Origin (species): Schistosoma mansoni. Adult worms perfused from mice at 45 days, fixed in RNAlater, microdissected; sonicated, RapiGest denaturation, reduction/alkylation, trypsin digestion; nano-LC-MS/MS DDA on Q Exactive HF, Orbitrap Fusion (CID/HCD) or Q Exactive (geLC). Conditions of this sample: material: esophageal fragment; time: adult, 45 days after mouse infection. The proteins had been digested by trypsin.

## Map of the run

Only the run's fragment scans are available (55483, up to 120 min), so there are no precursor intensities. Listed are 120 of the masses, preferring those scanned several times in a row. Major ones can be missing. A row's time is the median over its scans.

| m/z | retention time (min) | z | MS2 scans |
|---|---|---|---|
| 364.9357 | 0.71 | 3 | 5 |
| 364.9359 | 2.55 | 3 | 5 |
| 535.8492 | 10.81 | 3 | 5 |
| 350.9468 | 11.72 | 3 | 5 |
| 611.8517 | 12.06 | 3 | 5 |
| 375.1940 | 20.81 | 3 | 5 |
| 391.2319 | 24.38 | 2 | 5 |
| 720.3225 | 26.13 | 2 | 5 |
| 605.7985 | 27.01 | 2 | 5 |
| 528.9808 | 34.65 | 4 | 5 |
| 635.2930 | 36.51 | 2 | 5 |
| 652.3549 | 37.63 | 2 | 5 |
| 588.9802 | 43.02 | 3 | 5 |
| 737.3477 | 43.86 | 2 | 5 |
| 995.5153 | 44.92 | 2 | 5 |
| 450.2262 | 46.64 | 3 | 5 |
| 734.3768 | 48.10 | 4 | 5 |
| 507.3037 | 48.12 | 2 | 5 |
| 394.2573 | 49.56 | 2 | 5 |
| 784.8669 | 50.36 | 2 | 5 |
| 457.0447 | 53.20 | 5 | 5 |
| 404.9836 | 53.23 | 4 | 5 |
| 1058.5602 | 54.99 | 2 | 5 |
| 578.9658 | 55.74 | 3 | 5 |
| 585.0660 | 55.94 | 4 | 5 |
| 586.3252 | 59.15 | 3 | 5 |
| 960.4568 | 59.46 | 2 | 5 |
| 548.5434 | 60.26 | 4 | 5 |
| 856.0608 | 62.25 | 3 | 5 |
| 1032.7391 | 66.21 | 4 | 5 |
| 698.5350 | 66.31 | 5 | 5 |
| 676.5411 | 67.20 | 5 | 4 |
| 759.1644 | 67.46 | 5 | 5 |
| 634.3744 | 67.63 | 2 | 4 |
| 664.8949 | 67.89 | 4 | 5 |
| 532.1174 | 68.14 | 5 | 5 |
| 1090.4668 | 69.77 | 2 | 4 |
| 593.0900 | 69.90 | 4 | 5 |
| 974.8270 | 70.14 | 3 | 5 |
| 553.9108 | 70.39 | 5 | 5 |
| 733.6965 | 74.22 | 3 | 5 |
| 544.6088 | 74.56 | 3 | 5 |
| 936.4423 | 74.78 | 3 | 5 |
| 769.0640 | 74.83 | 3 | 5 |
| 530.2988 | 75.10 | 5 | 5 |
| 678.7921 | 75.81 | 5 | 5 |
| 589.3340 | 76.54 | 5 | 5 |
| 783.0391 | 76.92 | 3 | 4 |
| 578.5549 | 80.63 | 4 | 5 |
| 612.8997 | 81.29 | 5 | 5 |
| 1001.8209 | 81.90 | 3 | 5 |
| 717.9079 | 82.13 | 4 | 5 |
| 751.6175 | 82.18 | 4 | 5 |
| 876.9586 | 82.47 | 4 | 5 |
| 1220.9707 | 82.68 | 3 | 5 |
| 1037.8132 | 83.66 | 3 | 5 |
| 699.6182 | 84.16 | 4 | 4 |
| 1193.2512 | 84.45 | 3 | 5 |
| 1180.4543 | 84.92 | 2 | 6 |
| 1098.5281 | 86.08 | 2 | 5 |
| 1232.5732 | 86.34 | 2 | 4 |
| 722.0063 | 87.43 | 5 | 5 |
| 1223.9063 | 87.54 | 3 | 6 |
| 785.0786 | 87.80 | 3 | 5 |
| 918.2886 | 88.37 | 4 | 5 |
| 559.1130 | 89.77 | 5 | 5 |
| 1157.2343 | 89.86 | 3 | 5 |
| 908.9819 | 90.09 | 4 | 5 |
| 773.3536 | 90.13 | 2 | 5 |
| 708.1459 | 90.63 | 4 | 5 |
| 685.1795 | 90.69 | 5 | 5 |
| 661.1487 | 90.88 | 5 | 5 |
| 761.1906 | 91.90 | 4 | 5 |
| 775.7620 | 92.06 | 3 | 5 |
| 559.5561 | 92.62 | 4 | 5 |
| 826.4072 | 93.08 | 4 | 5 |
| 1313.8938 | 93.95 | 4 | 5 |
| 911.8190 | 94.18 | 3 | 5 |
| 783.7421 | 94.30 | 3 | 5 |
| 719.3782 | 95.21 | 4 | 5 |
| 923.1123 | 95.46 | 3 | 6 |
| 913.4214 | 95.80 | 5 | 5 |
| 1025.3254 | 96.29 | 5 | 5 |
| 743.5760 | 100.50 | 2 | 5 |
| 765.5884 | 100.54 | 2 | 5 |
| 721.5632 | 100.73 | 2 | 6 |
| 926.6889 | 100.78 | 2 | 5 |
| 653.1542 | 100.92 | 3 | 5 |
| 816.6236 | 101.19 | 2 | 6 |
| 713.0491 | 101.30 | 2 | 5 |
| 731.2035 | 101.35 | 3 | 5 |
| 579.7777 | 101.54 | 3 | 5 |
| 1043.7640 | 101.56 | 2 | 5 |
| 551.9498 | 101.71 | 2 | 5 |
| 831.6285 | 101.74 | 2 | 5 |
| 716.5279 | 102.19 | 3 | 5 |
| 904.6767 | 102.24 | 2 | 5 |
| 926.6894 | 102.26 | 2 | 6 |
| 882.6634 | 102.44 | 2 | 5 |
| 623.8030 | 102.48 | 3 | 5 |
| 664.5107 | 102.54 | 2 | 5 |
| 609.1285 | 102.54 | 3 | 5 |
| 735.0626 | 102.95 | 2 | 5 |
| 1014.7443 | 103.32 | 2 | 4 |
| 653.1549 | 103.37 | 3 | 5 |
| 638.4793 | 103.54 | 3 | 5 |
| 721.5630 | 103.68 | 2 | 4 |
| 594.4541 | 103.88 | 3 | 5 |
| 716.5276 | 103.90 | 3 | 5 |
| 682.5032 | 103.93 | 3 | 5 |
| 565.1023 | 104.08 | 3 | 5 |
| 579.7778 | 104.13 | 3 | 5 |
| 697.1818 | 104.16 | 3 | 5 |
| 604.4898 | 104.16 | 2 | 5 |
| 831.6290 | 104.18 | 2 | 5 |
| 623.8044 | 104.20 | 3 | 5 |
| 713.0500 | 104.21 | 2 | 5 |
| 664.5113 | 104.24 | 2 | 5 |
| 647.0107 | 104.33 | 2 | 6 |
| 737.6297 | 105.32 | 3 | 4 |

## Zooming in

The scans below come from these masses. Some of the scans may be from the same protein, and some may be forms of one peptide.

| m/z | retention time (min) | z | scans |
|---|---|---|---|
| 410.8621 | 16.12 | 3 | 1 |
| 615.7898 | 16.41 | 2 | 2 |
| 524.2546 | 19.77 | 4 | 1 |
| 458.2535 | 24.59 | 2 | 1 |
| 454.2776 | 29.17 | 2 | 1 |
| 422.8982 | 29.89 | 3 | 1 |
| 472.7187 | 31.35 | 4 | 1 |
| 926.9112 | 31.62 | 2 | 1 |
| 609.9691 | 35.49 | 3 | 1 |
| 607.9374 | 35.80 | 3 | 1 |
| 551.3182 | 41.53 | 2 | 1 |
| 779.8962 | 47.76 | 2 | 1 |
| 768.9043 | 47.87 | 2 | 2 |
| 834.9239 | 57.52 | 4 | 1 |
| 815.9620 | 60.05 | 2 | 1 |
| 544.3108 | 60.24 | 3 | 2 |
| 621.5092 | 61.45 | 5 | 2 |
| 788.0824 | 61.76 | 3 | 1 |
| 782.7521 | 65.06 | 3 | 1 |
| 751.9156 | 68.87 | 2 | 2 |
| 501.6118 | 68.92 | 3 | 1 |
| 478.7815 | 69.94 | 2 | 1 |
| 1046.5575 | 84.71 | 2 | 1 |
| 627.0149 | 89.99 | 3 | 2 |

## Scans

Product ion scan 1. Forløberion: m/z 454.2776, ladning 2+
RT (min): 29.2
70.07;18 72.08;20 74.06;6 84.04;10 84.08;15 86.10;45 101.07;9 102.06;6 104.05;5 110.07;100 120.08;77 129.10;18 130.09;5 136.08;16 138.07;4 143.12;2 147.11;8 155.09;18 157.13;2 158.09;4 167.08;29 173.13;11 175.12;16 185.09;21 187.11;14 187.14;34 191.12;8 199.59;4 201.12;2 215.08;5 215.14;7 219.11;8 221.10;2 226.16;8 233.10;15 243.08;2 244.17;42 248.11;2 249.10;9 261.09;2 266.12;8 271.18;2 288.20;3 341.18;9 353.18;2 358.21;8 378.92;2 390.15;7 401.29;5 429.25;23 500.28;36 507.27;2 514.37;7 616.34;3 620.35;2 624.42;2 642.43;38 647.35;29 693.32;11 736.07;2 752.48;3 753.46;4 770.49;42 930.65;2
Interpreted peaks: 84.04: immonium Q-NH3, 86.10: immonium L/I, 101.07: immonium Q, 110.07: immonium H, 158.09: y1-NH3, 175.12: y1, 248.11: b2-H2O, 249.10: b2-NH3, 266.12: b2, 271.18: y2-NH3, 288.20: y2, 401.29: y3, 507.27: b4, 514.37: y4, 620.35: b5, 642.43: y5, 753.46: y6-NH3, 770.49: y6
Possible identities: {"HQQLLLR": 0.99}

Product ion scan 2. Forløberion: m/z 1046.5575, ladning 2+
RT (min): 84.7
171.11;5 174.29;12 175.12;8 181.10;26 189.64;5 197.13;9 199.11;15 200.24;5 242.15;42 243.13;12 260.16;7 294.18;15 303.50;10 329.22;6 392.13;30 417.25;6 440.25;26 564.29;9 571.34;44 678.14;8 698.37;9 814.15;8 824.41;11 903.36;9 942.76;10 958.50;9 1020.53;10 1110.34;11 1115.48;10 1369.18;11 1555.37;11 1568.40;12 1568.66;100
Interpreted peaks: 171.11: b2, 242.15: y2-H2O, 243.13: y2-NH3, 260.16: y2, 417.25: b4, 440.25: int(PTLQ), 564.29: b5, 571.34: y5, 824.41: b7, 1020.53: b9
Possible identities: {"AVVFM(ox)IM(ox)PVSSVEVPTLQI": 0.90}

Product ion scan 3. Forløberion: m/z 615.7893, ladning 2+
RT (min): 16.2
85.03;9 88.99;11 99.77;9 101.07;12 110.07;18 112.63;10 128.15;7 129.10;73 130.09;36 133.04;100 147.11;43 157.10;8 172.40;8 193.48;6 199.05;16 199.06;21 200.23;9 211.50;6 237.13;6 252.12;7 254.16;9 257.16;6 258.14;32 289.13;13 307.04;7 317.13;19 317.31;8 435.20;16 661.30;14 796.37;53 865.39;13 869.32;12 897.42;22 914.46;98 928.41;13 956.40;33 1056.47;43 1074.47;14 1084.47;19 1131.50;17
Interpreted peaks: 101.07: immonium Q, 129.10: a2, 130.09: y1-NH3, 133.04: immonium C(cam), 147.11: y1, 157.10: b2, 254.16: int(PR), 257.16: y2-H2O, 258.14: y2-NH3, 289.13: a3, 317.13: b3, 435.20: y3, 661.30: y5, 796.37: b7, 897.42: y7-NH3, 914.46: y7, 928.41: a8, 956.40: b8, 1056.47: y8-H2O, 1074.47: y8, 1084.47: b9, 1131.50: y9
Possible identities: {"VGC(cam)PRPEC(cam)QK": 0.99}

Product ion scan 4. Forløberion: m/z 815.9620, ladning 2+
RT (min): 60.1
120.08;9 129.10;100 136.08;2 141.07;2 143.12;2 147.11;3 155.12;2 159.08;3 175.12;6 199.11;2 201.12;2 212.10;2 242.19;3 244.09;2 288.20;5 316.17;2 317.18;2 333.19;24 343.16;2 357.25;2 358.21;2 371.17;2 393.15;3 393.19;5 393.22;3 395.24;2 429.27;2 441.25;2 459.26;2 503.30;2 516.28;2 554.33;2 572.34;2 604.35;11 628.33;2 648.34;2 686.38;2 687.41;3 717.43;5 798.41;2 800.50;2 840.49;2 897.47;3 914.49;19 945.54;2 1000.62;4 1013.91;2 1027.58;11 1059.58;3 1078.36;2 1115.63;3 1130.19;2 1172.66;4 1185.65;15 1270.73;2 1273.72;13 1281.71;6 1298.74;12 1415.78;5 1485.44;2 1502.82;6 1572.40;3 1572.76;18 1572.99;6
Interpreted peaks: 141.07: int(SA-H2O), 159.08: int(SA), 199.11: b2-NH3, 242.19: int(IK), 244.09: int(NE), 316.17: y2-NH3, 333.19: y2, 343.16: int(NEV), 358.21: b4, 441.25: b5-H2O, 459.26: b5, 503.30: y4, 554.33: b6-H2O, 572.34: b6, 604.35: y5, 686.38: b7, 717.43: y6, 798.41: b8-NH3, 897.47: b9-NH3, 914.49: b9, 945.54: y8, 1027.58: b10, 1059.58: y9, 1172.66: y10, 1185.65: b12, 1270.73: a13, 1273.72: y11, 1281.71: b13-NH3, 1298.74: b13, 1415.78: y13, 1502.82: y14
Possible identities: {"KSAATLNEVITGIKW": 0.99}

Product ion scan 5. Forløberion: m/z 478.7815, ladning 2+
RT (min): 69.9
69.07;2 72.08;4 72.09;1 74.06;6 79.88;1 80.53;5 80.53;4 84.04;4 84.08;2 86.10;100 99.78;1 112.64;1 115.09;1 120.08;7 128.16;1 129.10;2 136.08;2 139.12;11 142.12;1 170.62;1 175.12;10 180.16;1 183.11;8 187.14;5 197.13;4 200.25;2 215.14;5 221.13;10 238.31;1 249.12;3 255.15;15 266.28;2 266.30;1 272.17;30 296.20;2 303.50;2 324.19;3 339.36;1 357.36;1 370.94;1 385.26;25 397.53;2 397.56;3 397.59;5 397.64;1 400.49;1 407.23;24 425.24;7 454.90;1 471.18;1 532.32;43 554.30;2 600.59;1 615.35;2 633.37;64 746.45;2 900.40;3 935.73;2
Interpreted peaks: 72.08: immonium V, 74.06: immonium T, 84.04: a1, 86.10: immonium L/I, 120.08: immonium F, 175.12: y1, 183.11: a2, 187.14: int(IT-CO), 197.13: int(IT-H2O), 215.14: int(IT), 221.13: int(TF-CO), 249.12: int(TF), 255.15: y2-NH3, 272.17: y2, 296.20: a3, 324.19: b3, 385.26: y3, 407.23: b4-H2O, 425.24: b4, 532.32: y4, 554.30: b5-H2O, 615.35: y5-H2O, 633.37: y5, 746.45: y6
Possible identities: {"(pyro)-QVITFIPR": 0.99}

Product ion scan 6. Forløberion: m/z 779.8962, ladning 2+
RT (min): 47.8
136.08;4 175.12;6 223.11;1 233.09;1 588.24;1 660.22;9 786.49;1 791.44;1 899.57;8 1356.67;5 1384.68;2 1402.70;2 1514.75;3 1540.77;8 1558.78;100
Interpreted peaks: 136.08: immonium Y, 175.12: y1, 223.11: a2, 233.09: b2-H2O, 660.22: b6, 786.49: y8, 899.57: y9, 1356.67: a14, 1384.68: b14, 1558.78: precursor
Possible identities: {"YSANSDIVVITAGAR plus a sodium ion in place of a proton (+21.982 Da), site not determined": 0.40}

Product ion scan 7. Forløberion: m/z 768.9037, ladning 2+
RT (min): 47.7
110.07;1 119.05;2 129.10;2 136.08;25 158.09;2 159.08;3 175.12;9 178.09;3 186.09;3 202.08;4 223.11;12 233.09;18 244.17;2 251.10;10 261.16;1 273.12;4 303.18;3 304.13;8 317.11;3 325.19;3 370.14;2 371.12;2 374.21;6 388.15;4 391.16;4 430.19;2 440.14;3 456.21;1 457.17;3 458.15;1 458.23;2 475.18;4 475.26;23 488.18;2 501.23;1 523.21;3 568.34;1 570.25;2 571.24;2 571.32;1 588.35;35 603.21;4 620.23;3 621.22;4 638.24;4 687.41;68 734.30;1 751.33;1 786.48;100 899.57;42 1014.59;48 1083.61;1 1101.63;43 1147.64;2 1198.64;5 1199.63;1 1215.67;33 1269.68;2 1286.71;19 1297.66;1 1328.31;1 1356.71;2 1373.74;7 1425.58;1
Interpreted peaks: 136.08: immonium Y, 158.09: y1-NH3, 159.08: int(SA), 175.12: y1, 186.09: int(AN), 202.08: int(NS), 223.11: a2, 233.09: b2-H2O, 251.10: b2, 273.12: int(SAN), 303.18: y3, 304.13: b3-H2O, 317.11: int(NSD), 374.21: y4, 388.15: int(ANSD), 430.19: int(NSDI), 458.23: y5-NH3, 475.26: y5, 523.21: b5, 571.32: y6-NH3, 588.35: y6, 620.23: b6-H2O, 621.22: b6-NH3, 638.24: b6, 687.41: y7, 734.30: b7-NH3, 751.33: b7, 786.48: y8, 899.57: y9, 1014.59: y10, 1083.61: y11-H2O, 1101.63: y11, 1198.64: y12-NH3, 1215.67: y12, 1269.68: y13-NH3, 1286.71: y13, 1356.71: y14-NH3, 1373.74: y14
Possible identities: {"YSANSDIVVITAGAR": 0.99}

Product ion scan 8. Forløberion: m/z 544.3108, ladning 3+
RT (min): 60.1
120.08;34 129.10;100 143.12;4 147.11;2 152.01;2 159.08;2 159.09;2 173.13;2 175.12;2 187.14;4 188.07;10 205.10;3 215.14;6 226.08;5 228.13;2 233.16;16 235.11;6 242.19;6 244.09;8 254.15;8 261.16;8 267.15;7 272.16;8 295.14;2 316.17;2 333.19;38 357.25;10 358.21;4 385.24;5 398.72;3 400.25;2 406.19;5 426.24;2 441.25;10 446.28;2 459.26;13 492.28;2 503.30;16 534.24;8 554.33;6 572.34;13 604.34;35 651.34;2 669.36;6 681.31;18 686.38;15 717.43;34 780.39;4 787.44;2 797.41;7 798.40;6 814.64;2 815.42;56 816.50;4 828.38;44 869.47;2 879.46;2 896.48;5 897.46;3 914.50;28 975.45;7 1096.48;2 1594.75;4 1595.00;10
The same neutral mass as scan 4, at another charge and at about the same time. Recurring here: that scan's b5, b6, b7, b9, y2, y4, y5 and y6.
Interpreted peaks: 159.08: int(SA), 159.09: immonium W, 187.14: int(TL-CO), 205.10: y1, 215.14: int(TL), 226.08: int(NE-H2O), 228.13: int(LN), 242.19: int(IK), 244.09: int(NE), 254.15: int(ITG-H2O), 272.16: int(ITG), 316.17: y2-NH3, 333.19: y2, 358.21: b4, 385.24: int(ITGI), 400.25: int(TGIK), 441.25: b5-H2O, 446.28: y3, 459.26: b5, 503.30: y4, 554.33: b6-H2O, 572.34: b6, 604.34: y5, 669.36: b7-NH3, 686.38: b7, 717.43: y6, 787.44: a8, 797.41: b8-H2O, 798.40: b8-NH3, 815.42: b8, 816.50: y7, 896.48: b9-H2O, 897.46: b9-NH3, 914.50: b9
Possible identities: {"KSAATLNEVITGIKW": 0.99}

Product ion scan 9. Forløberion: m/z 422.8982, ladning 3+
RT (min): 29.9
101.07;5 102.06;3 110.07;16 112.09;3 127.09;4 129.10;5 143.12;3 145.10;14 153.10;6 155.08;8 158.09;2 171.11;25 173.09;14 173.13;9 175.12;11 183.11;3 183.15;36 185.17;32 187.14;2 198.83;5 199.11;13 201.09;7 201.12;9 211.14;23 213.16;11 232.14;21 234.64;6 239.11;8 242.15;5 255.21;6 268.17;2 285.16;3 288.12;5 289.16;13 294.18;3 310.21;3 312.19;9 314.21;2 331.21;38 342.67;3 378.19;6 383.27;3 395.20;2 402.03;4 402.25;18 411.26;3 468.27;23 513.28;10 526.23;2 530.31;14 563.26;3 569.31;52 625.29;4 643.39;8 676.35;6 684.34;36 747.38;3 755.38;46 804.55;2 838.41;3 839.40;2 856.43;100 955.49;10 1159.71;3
Interpreted peaks: 110.07: immonium H, 112.09: immonium R-NH3, 145.10: int(TA-CO), 155.08: int(TA-H2O), 158.09: y1-NH3, 171.11: a2, 173.09: int(TA), 173.13: int(VT-CO), 175.12: y1, 183.11: int(VT-H2O), 183.15: int(PL-CO), 185.17: int(LV-CO), 199.11: b2, 201.12: int(VT), 211.14: int(PL), 213.16: int(LV), 232.14: y2, 234.64: y4 2+, 239.11: int(TH), 285.16: y5 2+, 288.12: int(TAD), 294.18: b3-H2O, 310.21: int(PLV), 312.19: b3, 314.21: int(LVT), 331.21: y3, 342.67: y6 2+, 378.19: y7 2+, 383.27: a4, 395.20: int(THVG), 411.26: b4, 468.27: y4, 569.31: y5, 684.34: y6, 755.38: y7, 838.41: y8-H2O, 839.40: y8-NH3, 856.43: y8, 955.49: y9
Possible identities: {"TPLVTADTHVGR": 0.99}
Probably co-isolated: EALQIGGR, charge 2, m/z 422.24; its peaks: 201.09: b2, 289.16: y3, 402.25: y4, 530.31: y5, 643.39: y6

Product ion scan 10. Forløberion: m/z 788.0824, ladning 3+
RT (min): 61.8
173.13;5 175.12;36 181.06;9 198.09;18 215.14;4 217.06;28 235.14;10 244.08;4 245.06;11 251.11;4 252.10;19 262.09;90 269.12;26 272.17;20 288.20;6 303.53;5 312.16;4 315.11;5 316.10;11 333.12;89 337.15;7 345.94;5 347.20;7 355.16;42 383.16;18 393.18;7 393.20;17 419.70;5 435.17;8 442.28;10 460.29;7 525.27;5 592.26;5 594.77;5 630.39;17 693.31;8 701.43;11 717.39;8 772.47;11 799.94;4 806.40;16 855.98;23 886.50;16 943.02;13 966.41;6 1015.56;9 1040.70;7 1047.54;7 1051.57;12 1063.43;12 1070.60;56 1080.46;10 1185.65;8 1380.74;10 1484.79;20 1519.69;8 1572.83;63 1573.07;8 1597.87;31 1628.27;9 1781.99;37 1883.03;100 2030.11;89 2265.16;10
Interpreted peaks: 175.12: y1, 198.09: b2-CH4SO, 215.14: int(IT), 244.08: b2-H2O, 245.06: b2-NH3, 262.09: b2, 269.12: b3-CH4SO, 315.11: b3-H2O, 316.10: b3-NH3, 333.12: b3, 347.20: y3, 442.28: y4-H2O, 460.29: y4, 630.39: y6, 701.43: y7, 772.47: y8, 855.98: y17 2+, 886.50: y9, 1015.56: y20 2+, 1070.60: y11, 1380.74: y14-NH3, 1484.79: y15, 1597.87: y16, 1781.99: y18, 1883.03: y19, 2030.11: y20
Possible identities: {"M(ox)NAFTALLSGRNPSNAAGLITAR": 0.99}

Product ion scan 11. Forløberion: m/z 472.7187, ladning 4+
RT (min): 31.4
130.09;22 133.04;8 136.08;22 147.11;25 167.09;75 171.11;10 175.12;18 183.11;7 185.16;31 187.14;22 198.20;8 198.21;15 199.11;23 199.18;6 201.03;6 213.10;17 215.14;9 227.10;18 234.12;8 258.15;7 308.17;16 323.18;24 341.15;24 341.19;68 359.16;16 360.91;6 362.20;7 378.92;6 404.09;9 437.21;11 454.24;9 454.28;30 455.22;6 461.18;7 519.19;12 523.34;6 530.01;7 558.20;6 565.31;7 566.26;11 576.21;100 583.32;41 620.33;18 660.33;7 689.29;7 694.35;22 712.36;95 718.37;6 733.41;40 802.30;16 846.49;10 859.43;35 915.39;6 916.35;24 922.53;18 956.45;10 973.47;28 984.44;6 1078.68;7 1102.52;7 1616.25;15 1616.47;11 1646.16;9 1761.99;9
Interpreted peaks: 130.09: y1-NH3, 133.04: immonium C(cam), 147.11: y1, 171.11: b2, 323.18: y2-H2O, 341.15: int(PEN), 341.19: y2, 359.16: int(KDD), 437.21: int(EIH(cam)), 454.28: y3, 461.18: int(GC(cam)KD), 519.19: int(C(cam)KDD), 565.31: y4-H2O, 566.26: int(EEIH(cam)), 583.32: y4, 689.29: b6, 694.35: y5-H2O, 712.36: y5, 859.43: y6, 915.39: b8, 956.45: y7-NH3, 973.47: y7, 1102.52: y8
Possible identities: {"IGC(cam)KDDPENFEEIH(cam)K": 0.90}

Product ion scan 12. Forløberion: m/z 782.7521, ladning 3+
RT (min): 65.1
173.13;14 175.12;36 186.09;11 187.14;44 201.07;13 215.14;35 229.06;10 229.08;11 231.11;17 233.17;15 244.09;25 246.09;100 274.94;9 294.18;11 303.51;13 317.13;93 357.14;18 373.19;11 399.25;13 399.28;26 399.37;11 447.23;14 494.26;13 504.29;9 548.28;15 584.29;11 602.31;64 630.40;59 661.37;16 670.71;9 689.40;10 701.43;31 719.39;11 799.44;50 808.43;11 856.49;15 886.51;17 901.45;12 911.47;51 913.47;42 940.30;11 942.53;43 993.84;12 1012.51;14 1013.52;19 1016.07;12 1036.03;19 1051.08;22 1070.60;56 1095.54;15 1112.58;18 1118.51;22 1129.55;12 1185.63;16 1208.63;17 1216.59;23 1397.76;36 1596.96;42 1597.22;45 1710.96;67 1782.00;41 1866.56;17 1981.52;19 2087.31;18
Against scan 10, this peptide measures about 15.99 Da lighter. Recurring here: scan 10's y1, y6, y7, y9, y11 and y18. Shifted by that mass: that scan's b2 to 246.09, b3 to 317.13.
Interpreted peaks: 175.12: y1, 229.06: b2-NH3, 246.09: b2, 317.13: b3, 630.40: y6, 701.43: y7, 799.44: y16 2+, 886.51: y9, 1051.08: y21 2+, 1070.60: y11, 1397.76: y14, 1710.96: y17, 1782.00: y18
Possible identities: {"MNAFTALLSGRNPSNAAGLITAR": 0.99}

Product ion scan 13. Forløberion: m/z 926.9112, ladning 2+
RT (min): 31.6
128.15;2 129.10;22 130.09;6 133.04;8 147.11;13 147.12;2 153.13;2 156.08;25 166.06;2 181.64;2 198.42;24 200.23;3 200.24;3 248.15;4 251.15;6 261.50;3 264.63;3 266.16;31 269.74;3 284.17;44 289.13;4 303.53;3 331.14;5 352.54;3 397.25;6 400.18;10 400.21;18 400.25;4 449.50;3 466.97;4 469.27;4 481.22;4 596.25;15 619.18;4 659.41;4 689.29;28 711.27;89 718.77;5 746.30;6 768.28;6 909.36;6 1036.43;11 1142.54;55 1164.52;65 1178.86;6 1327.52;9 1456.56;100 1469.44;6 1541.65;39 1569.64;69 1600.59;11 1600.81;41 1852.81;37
Interpreted peaks: 129.10: y1-H2O, 130.09: y1-NH3, 133.04: immonium C(cam), 147.11: y1, 251.15: int(IH), 266.16: y2-H2O, 284.17: y2, 289.13: int(C(cam)K), 331.14: b3, 397.25: y3, 596.25: b5, 711.27: b6, 746.30: int(PENFEE), 1142.54: y9, 1327.52: b11, 1456.56: b12, 1541.65: a13, 1569.64: b13, 1852.81: precursor
Possible identities: {"IGC(cam)KDDPENFEEIHK with a sodium ion in place of a proton (+21.982 Da) (unlocalised)": 0.90}

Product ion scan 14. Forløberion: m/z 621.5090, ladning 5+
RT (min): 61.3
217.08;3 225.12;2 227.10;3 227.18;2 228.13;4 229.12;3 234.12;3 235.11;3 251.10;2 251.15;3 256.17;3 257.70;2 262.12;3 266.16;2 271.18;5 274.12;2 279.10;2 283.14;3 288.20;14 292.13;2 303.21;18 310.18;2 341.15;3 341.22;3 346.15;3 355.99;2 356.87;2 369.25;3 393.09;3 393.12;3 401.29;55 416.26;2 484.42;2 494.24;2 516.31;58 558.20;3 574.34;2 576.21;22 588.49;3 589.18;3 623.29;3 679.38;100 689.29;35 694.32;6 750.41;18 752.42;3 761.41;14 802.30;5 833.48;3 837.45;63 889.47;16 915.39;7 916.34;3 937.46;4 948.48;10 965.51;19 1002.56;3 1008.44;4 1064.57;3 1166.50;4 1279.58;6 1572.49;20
Interpreted peaks: 227.10: int(PE), 227.18: int(II), 228.13: int(QV), 229.12: int(DI), 234.12: int(NF-CO), 235.11: int(AY), 251.10: int(YD-CO), 251.15: int(IH), 262.12: int(NF), 266.16: int(HK), 271.18: y2-NH3, 279.10: int(YD), 288.20: y2, 341.15: int(PEN), 346.15: int(GC(cam)K), 401.29: y3, 516.31: y4, 679.38: y5, 689.29: b6, 750.41: y6, 837.45: y7, 915.39: b8, 948.48: y8-NH3, 965.51: y8, 1064.57: y9
Possible identities: {"IGC(cam)KDDPENFEEIHKQVVQSAYDIIR": 0.90}
Probably co-isolated: GFSADGVEGHNVAELLQTELDKR, charge 4, m/z 622.06; its peaks: 292.13: b3, 303.21: y2, 761.41: y6, 889.47: y7, 1002.56: y8

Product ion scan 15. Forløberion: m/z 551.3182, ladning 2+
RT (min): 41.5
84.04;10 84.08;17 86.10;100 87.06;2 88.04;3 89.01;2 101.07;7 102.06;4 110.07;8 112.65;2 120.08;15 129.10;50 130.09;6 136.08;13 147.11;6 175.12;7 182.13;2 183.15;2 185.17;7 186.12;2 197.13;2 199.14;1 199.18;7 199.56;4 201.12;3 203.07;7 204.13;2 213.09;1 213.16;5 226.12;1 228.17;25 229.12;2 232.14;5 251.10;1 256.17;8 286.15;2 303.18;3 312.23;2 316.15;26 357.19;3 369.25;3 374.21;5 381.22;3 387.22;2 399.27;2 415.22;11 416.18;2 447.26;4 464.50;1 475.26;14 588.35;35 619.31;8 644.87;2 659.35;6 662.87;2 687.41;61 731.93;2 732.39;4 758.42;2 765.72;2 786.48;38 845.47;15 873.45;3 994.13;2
Compared with scan 7, this peptide measures about 435.17 Da lighter. Shared peaks include that scan's y1, y3, y4, y5, y6, y7 and y8. Shifted by that mass: that scan's b6 to 203.07 (b2 here), b7 to 316.15 (b3 here).
Interpreted peaks: 86.10: immonium L/I, 88.04: immonium D, 175.12: y1, 185.17: int(IV-CO), 199.14: int(VV), 201.12: int(DI-CO), 203.07: b2, 213.16: int(IV), 229.12: int(DI), 286.15: y3-NH3, 303.18: y3, 312.23: int(IVV), 316.15: b3, 357.19: y4-NH3, 374.21: y4, 387.22: a4, 415.22: b4, 475.26: y5, 588.35: y6, 687.41: y7, 786.48: y8
Possible identities: {"SDIVVITAGAR": 0.99}

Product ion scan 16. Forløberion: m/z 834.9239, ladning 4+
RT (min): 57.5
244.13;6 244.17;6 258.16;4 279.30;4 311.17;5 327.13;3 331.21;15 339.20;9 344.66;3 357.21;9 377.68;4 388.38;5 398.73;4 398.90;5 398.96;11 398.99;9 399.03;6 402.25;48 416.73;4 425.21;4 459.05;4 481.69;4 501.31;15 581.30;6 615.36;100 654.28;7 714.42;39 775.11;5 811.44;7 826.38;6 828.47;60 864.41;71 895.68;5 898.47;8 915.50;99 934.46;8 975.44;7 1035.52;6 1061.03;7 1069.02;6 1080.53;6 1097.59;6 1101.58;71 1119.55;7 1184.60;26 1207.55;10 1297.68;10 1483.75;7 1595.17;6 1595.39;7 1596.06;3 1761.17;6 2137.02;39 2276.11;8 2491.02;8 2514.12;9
Interpreted peaks: 244.13: int(GVS), 331.21: y3, 339.20: b4-H2O, 357.21: b4, 402.25: y4, 501.31: y5, 615.36: y6, 714.42: y7, 811.44: y8-NH3, 828.47: y8, 898.47: y9-NH3, 915.50: y9, 1069.02: b22 2+, 1101.58: y10, 1184.60: b12, 1297.68: b13, 1483.75: b15, 2137.02: b22
Possible identities: {"LGVSANSVHGYVIGEHGDSSVAVWSNVNVAGVR": 0.90}

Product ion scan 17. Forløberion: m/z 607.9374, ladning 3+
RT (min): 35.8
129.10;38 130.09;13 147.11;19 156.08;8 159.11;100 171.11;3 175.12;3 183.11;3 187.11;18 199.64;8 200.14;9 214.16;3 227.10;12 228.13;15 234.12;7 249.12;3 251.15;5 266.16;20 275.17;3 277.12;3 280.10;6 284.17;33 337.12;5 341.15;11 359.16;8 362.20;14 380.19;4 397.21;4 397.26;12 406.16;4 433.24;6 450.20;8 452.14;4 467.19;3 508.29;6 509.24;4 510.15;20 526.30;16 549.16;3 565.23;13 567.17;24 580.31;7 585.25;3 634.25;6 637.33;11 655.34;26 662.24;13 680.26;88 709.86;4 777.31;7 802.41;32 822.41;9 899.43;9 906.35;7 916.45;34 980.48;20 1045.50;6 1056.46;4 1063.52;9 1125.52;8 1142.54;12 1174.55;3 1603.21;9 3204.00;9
Compared with scan 13, the neutral mass is about 31.02 Da lighter. Shared peaks include scan 13's y1, y2, y3 and y9. Shifted by that mass: scan 13's b5 to 565.23, b6 to 680.26.
Interpreted peaks: 129.10: y1-H2O, 130.09: y1-NH3, 147.11: y1, 171.11: b2, 227.10: int(PE), 249.12: int(FE-CO), 251.15: int(IH), 266.16: y2-H2O, 277.12: int(FE), 280.10: int(C(triox)K), 284.17: y2, 337.12: int(GC(triox)K), 341.15: int(PEN), 359.16: int(KDD), 380.19: int(EIH), 397.26: y3, 406.16: int(FEE), 450.20: b4, 452.14: int(GC(triox)KD), 508.29: y4-H2O, 509.24: int(EEIH), 510.15: int(C(triox)KDD), 526.30: y4, 565.23: b5, 637.33: y5-H2O, 655.34: y5, 662.24: b6-H2O, 680.26: b6, 777.31: b7, 802.41: y6, 899.43: y7-NH3, 906.35: b8, 916.45: y7, 1125.52: y9-NH3, 1142.54: y9
Possible identities: {"IGC(triox)KDDPENFEEIHK": 0.90}

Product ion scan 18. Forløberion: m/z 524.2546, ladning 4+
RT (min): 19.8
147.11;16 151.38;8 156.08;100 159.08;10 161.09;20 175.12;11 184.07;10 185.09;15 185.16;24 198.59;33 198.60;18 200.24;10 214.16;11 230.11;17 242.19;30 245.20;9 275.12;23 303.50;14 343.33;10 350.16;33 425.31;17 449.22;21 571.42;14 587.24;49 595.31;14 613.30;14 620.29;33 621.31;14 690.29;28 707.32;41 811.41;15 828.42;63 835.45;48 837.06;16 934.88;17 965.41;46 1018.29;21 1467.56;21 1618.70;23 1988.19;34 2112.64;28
Interpreted peaks: 156.08: y1, 159.08: int(TG), 185.09: int(PS), 242.19: b2, 275.12: y2-H2O, 350.16: y3, 449.22: y4, 587.24: int(PSSNSN), 620.29: y6, 690.29: y7-NH3, 707.32: y7, 828.42: b8, 965.41: y11
Possible identities: {"LKPSSNSNISTGGGSSGNVGHH": 0.90}

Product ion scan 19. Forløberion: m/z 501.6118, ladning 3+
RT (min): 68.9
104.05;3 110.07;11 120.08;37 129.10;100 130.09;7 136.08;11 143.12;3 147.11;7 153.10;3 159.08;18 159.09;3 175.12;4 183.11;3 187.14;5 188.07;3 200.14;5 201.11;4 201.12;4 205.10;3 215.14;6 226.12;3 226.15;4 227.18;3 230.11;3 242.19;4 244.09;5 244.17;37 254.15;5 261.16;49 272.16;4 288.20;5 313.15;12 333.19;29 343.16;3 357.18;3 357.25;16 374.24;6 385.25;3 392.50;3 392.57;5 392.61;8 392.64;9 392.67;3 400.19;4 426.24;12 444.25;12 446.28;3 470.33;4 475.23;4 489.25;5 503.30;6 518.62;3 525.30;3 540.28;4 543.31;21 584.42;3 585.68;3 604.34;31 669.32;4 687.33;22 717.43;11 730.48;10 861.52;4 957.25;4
Against scan 4, the neutral mass is about 128.10 Da lighter. The peaks in common include that scan's y2, y4, y5 and y6. Moved by the same mass: that scan's b4 to 230.11 (b3 here), b6 to 444.25 (b5 here).
Interpreted peaks: 159.08: b2, 159.09: immonium W, 205.10: y1, 230.11: b3, 254.15: int(ITG-H2O), 272.16: int(ITG), 313.15: b4-H2O, 333.19: y2, 343.16: int(NEV), 357.18: int(LNE), 385.25: int(ITGI), 426.24: b5-H2O, 444.25: b5, 446.28: y3, 503.30: y4, 540.28: b6-H2O, 604.34: y5, 669.32: b7-H2O, 687.33: b7, 717.43: y6
Possible identities: {"SAATLNEVITGIKW": 0.99}
Probably co-isolated: DKTVVPMFLILPK, charge 3, m/z 500.97; its peaks: 147.11: y1, 244.17: y2, 357.25: y3, 470.33: y4, 543.31: b5, 730.48: y6, 861.52: y7

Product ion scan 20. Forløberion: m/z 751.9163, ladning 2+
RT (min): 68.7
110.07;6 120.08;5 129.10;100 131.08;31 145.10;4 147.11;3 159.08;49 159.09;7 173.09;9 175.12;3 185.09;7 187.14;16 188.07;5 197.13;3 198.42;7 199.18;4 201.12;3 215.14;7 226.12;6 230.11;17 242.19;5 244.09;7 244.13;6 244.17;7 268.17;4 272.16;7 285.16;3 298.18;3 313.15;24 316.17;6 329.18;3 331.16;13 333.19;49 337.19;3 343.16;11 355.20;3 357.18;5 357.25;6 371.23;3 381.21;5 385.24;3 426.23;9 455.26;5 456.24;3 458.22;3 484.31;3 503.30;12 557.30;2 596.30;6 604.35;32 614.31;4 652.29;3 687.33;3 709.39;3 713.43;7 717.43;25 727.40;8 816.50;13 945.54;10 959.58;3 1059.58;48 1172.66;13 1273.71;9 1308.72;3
The same neutral mass as scan 19, at another charge and at about the same time. The peaks in common include that scan's b2, b3, b7, y2, y4, y5 and y6.
Interpreted peaks: 131.08: a2, 145.10: int(AT-CO), 159.08: b2, 159.09: immonium W, 173.09: int(AT), 187.14: int(TL-CO), 197.13: int(TL-H2O), 215.14: int(TL), 226.12: int(AAT-H2O), 230.11: b3, 242.19: int(IK), 244.09: int(NE), 244.13: int(AAT), 272.16: int(ITG), 313.15: b4-H2O, 316.17: y2-NH3, 329.18: int(TLN), 331.16: b4, 333.19: y2, 343.16: int(NEV), 357.18: int(LNE), 371.23: int(VITG), 385.24: int(ITGI), 426.23: b5-H2O, 456.24: int(LNEV), 458.22: int(TLNE), 503.30: y4, 604.35: y5, 687.33: b7, 717.43: y6, 816.50: y7, 945.54: y8, 1059.58: y9, 1172.66: y10, 1273.71: y11
Possible identities: {"SAATLNEVITGIKW": 0.99}

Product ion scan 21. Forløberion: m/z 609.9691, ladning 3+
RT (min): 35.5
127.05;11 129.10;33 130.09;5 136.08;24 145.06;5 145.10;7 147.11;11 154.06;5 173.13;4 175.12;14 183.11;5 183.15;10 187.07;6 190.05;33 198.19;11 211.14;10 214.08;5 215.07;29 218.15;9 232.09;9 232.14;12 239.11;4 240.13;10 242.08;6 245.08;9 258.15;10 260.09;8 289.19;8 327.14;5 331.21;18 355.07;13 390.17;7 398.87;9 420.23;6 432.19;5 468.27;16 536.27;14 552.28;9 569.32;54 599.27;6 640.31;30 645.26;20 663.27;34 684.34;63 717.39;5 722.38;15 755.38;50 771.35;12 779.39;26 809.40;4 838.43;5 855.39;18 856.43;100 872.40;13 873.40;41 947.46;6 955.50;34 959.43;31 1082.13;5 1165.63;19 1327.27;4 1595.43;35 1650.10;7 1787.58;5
Compared with scan 9, the neutral mass is about 561.21 Da heavier. Shared peaks include scan 9's y2, y3, y4, y5, y6, y7, y8 and y9. Shifted by that mass: that scan's b3 to 873.40 (b7 here).
Interpreted peaks: 175.12: y1, 183.15: int(PL-CO), 187.07: int(AD), 190.05: b1, 211.14: int(PL), 232.14: y2, 239.11: int(TH), 240.13: int(EK-H2O), 245.08: int(DE), 258.15: int(EK), 331.21: y3, 468.27: y4, 569.32: y5, 599.27: b5-CH4SO, 645.26: b5-H2O, 663.27: b5, 684.34: y6, 755.38: y7, 809.40: b7-CH4SO, 838.43: y8-H2O, 855.39: b7-H2O, 856.43: y8, 873.40: b7, 955.50: y9, 1165.63: y11
Possible identities: {"(ac)-M(ox)DEKTPLVTADTHVGR": 0.99}

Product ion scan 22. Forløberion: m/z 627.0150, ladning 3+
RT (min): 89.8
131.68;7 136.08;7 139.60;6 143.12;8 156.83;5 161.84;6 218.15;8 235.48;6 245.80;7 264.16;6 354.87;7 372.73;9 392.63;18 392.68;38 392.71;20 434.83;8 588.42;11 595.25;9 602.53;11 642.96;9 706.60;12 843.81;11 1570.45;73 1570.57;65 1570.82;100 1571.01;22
Interpreted peaks: no assignments
Possible identities: no reliable match

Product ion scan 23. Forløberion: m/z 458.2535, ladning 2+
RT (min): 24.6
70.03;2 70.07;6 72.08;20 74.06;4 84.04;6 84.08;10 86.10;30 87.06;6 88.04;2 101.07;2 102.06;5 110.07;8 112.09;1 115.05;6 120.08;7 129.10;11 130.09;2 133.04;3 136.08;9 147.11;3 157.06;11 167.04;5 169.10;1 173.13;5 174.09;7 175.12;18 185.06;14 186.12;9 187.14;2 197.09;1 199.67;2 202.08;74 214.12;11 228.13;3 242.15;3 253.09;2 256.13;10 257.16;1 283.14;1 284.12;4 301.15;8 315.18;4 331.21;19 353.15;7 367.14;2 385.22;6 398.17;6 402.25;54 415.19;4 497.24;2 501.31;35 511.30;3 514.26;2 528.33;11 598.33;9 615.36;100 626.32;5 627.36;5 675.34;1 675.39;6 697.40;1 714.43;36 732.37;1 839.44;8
Against scan 16, this peptide measures about 2421.17 Da lighter. Shared peaks include that scan's y3, y4, y5, y6 and y7.
Interpreted peaks: 72.08: immonium V, 87.06: immonium N, 112.09: immonium R-NH3, 174.09: a2, 175.12: y1, 185.06: b2-NH3, 186.12: int(NV-CO), 202.08: b2, 214.12: int(NV), 228.13: int(VAG), 257.16: y2-NH3, 283.14: b3-H2O, 284.12: b3-NH3, 301.15: b3, 331.21: y3, 385.22: y4-NH3, 398.17: b4-NH3, 402.25: y4, 415.19: b4, 497.24: b5-NH3, 501.31: y5, 514.26: b5, 598.33: y6-NH3, 615.36: y6, 697.40: y7-NH3, 714.43: y7
Possible identities: {"SNVNVAGVR": 0.99}

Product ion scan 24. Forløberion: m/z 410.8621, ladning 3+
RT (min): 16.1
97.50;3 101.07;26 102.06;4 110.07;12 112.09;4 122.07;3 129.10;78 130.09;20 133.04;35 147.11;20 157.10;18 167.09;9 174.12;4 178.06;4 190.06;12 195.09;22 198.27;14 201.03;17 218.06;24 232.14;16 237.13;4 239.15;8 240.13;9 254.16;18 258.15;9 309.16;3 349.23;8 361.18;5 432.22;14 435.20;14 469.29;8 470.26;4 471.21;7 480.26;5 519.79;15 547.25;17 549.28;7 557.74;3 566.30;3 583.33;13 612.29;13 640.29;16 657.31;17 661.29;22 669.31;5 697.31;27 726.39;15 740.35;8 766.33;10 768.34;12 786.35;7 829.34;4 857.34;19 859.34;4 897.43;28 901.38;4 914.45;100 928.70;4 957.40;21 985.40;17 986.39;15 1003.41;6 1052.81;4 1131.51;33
Same neutral mass as scan 3, at another charge and at about the same time. The peaks in common include that scan's b2, y1, y3, y5, y7 and y9.
Interpreted peaks: 101.07: immonium Q, 102.06: immonium E, 112.09: immonium R-NH3, 129.10: a2, 130.09: y1-NH3, 133.04: immonium C(cam), 147.11: y1, 157.10: b2, 258.15: y2-NH3, 435.20: y3, 471.21: int(GC(cam)PR), 480.26: int(PRPE), 557.74: y9-NH3 2+, 640.29: int(PRPEC(cam)), 661.29: y5, 768.34: int(PRPEC(cam)Q), 897.43: y7-NH3, 914.45: y7, 1131.51: y9
Possible identities: {"VGC(cam)PRPEC(cam)QK": 0.99}

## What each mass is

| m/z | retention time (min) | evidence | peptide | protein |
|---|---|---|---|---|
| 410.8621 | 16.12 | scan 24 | VGC(cam)PRPEC(cam)QK | Phosphatidylinositol-4,5-bisphosphate 4-phosphatase (A0A3Q0KD87) |
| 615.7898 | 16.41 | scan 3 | VGC(cam)PRPEC(cam)QK | Phosphatidylinositol-4,5-bisphosphate 4-phosphatase (A0A3Q0KD87) |
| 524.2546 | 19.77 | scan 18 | LKPSSNSNISTGGGSSGNVGHH | RUN domain-containing protein (A0A3Q0KGQ0) |
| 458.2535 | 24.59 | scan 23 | SNVNVAGVR | L-lactate dehydrogenase (G4VQZ5) |
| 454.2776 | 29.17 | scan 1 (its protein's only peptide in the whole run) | HQQLLLR | Synaptotagmin (A0A5K4F5I0) (rests on one peptide) |
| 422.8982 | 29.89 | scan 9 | TPLVTADTHVGR | Phosphatidylinositol-4,5-bisphosphate 4-phosphatase (A0A3Q0KD87) |
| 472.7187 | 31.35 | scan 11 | IGC(cam)KDDPENFEEIH(cam)K | L-lactate dehydrogenase (G4VQZ5) |
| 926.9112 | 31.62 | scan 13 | IGC(cam)KDDPENFEEIHK with a sodium ion in place of a proton (+21.982 Da) (unlocalised) | L-lactate dehydrogenase (G4VQZ5) |
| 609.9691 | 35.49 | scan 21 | (ac)-M(ox)DEKTPLVTADTHVGR | Phosphatidylinositol-4,5-bisphosphate 4-phosphatase (A0A3Q0KD87) |
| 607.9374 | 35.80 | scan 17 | IGC(triox)KDDPENFEEIHK | L-lactate dehydrogenase (G4VQZ5) |
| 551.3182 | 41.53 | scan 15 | SDIVVITAGAR | L-lactate dehydrogenase (G4VQZ5) |
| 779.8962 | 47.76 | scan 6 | YSANSDIVVITAGAR with a sodium ion in place of a proton (+21.982 Da); the site is not settled (only a guess) | L-lactate dehydrogenase (G4VQZ5), if the peptide is right |
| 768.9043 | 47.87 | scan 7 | YSANSDIVVITAGAR | L-lactate dehydrogenase (G4VQZ5) |
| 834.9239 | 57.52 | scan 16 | LGVSANSVHGYVIGEHGDSSVAVWSNVNVAGVR | L-lactate dehydrogenase (G4VQZ5) |
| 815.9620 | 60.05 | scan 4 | KSAATLNEVITGIKW | L-lactate dehydrogenase (G4VQZ5) |
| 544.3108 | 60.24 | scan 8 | KSAATLNEVITGIKW | L-lactate dehydrogenase (G4VQZ5) |
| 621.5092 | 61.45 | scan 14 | IGC(cam)KDDPENFEEIHKQVVQSAYDIIR | L-lactate dehydrogenase (G4VQZ5) |
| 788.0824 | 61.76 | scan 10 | M(ox)NAFTALLSGRNPSNAAGLITAR | Phosphatidylinositol-4,5-bisphosphate 4-phosphatase (A0A3Q0KD87) |
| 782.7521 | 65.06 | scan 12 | MNAFTALLSGRNPSNAAGLITAR | Phosphatidylinositol-4,5-bisphosphate 4-phosphatase (A0A3Q0KD87) |
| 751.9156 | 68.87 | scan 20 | SAATLNEVITGIKW | L-lactate dehydrogenase (G4VQZ5) |
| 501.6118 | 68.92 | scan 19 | SAATLNEVITGIKW | L-lactate dehydrogenase (G4VQZ5) |
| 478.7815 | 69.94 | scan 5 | (pyro)-QVITFIPR | Phosphatidylinositol-4,5-bisphosphate 4-phosphatase (A0A3Q0KD87) |
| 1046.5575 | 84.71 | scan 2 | AVVFM(ox)IM(ox)PVSSVEVPTLQI | Phosphatidylinositol-4,5-bisphosphate 4-phosphatase (A0A3Q0KD87) |
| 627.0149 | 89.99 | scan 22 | no label | - |

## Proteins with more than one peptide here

- Scans 2, 3, 5, 9, 10, 12, 21 and 24: 6 peptides of Phosphatidylinositol-4,5-bisphosphate 4-phosphatase (A0A3Q0KD87). These scans cover residues 1-16, 44-51, 95-104, 163-185 and 253-271 of its 271 residues.
- Scans 4, 7, 8, 11, 13, 14, 15, 16, 17, 19, 20 and 23: 8 peptides of L-lactate dehydrogenase (G4VQZ5). These scans cover residues 85-99, 178-210, 218-243 and 318-332 of its 332 residues. Scan 6 may belong here too.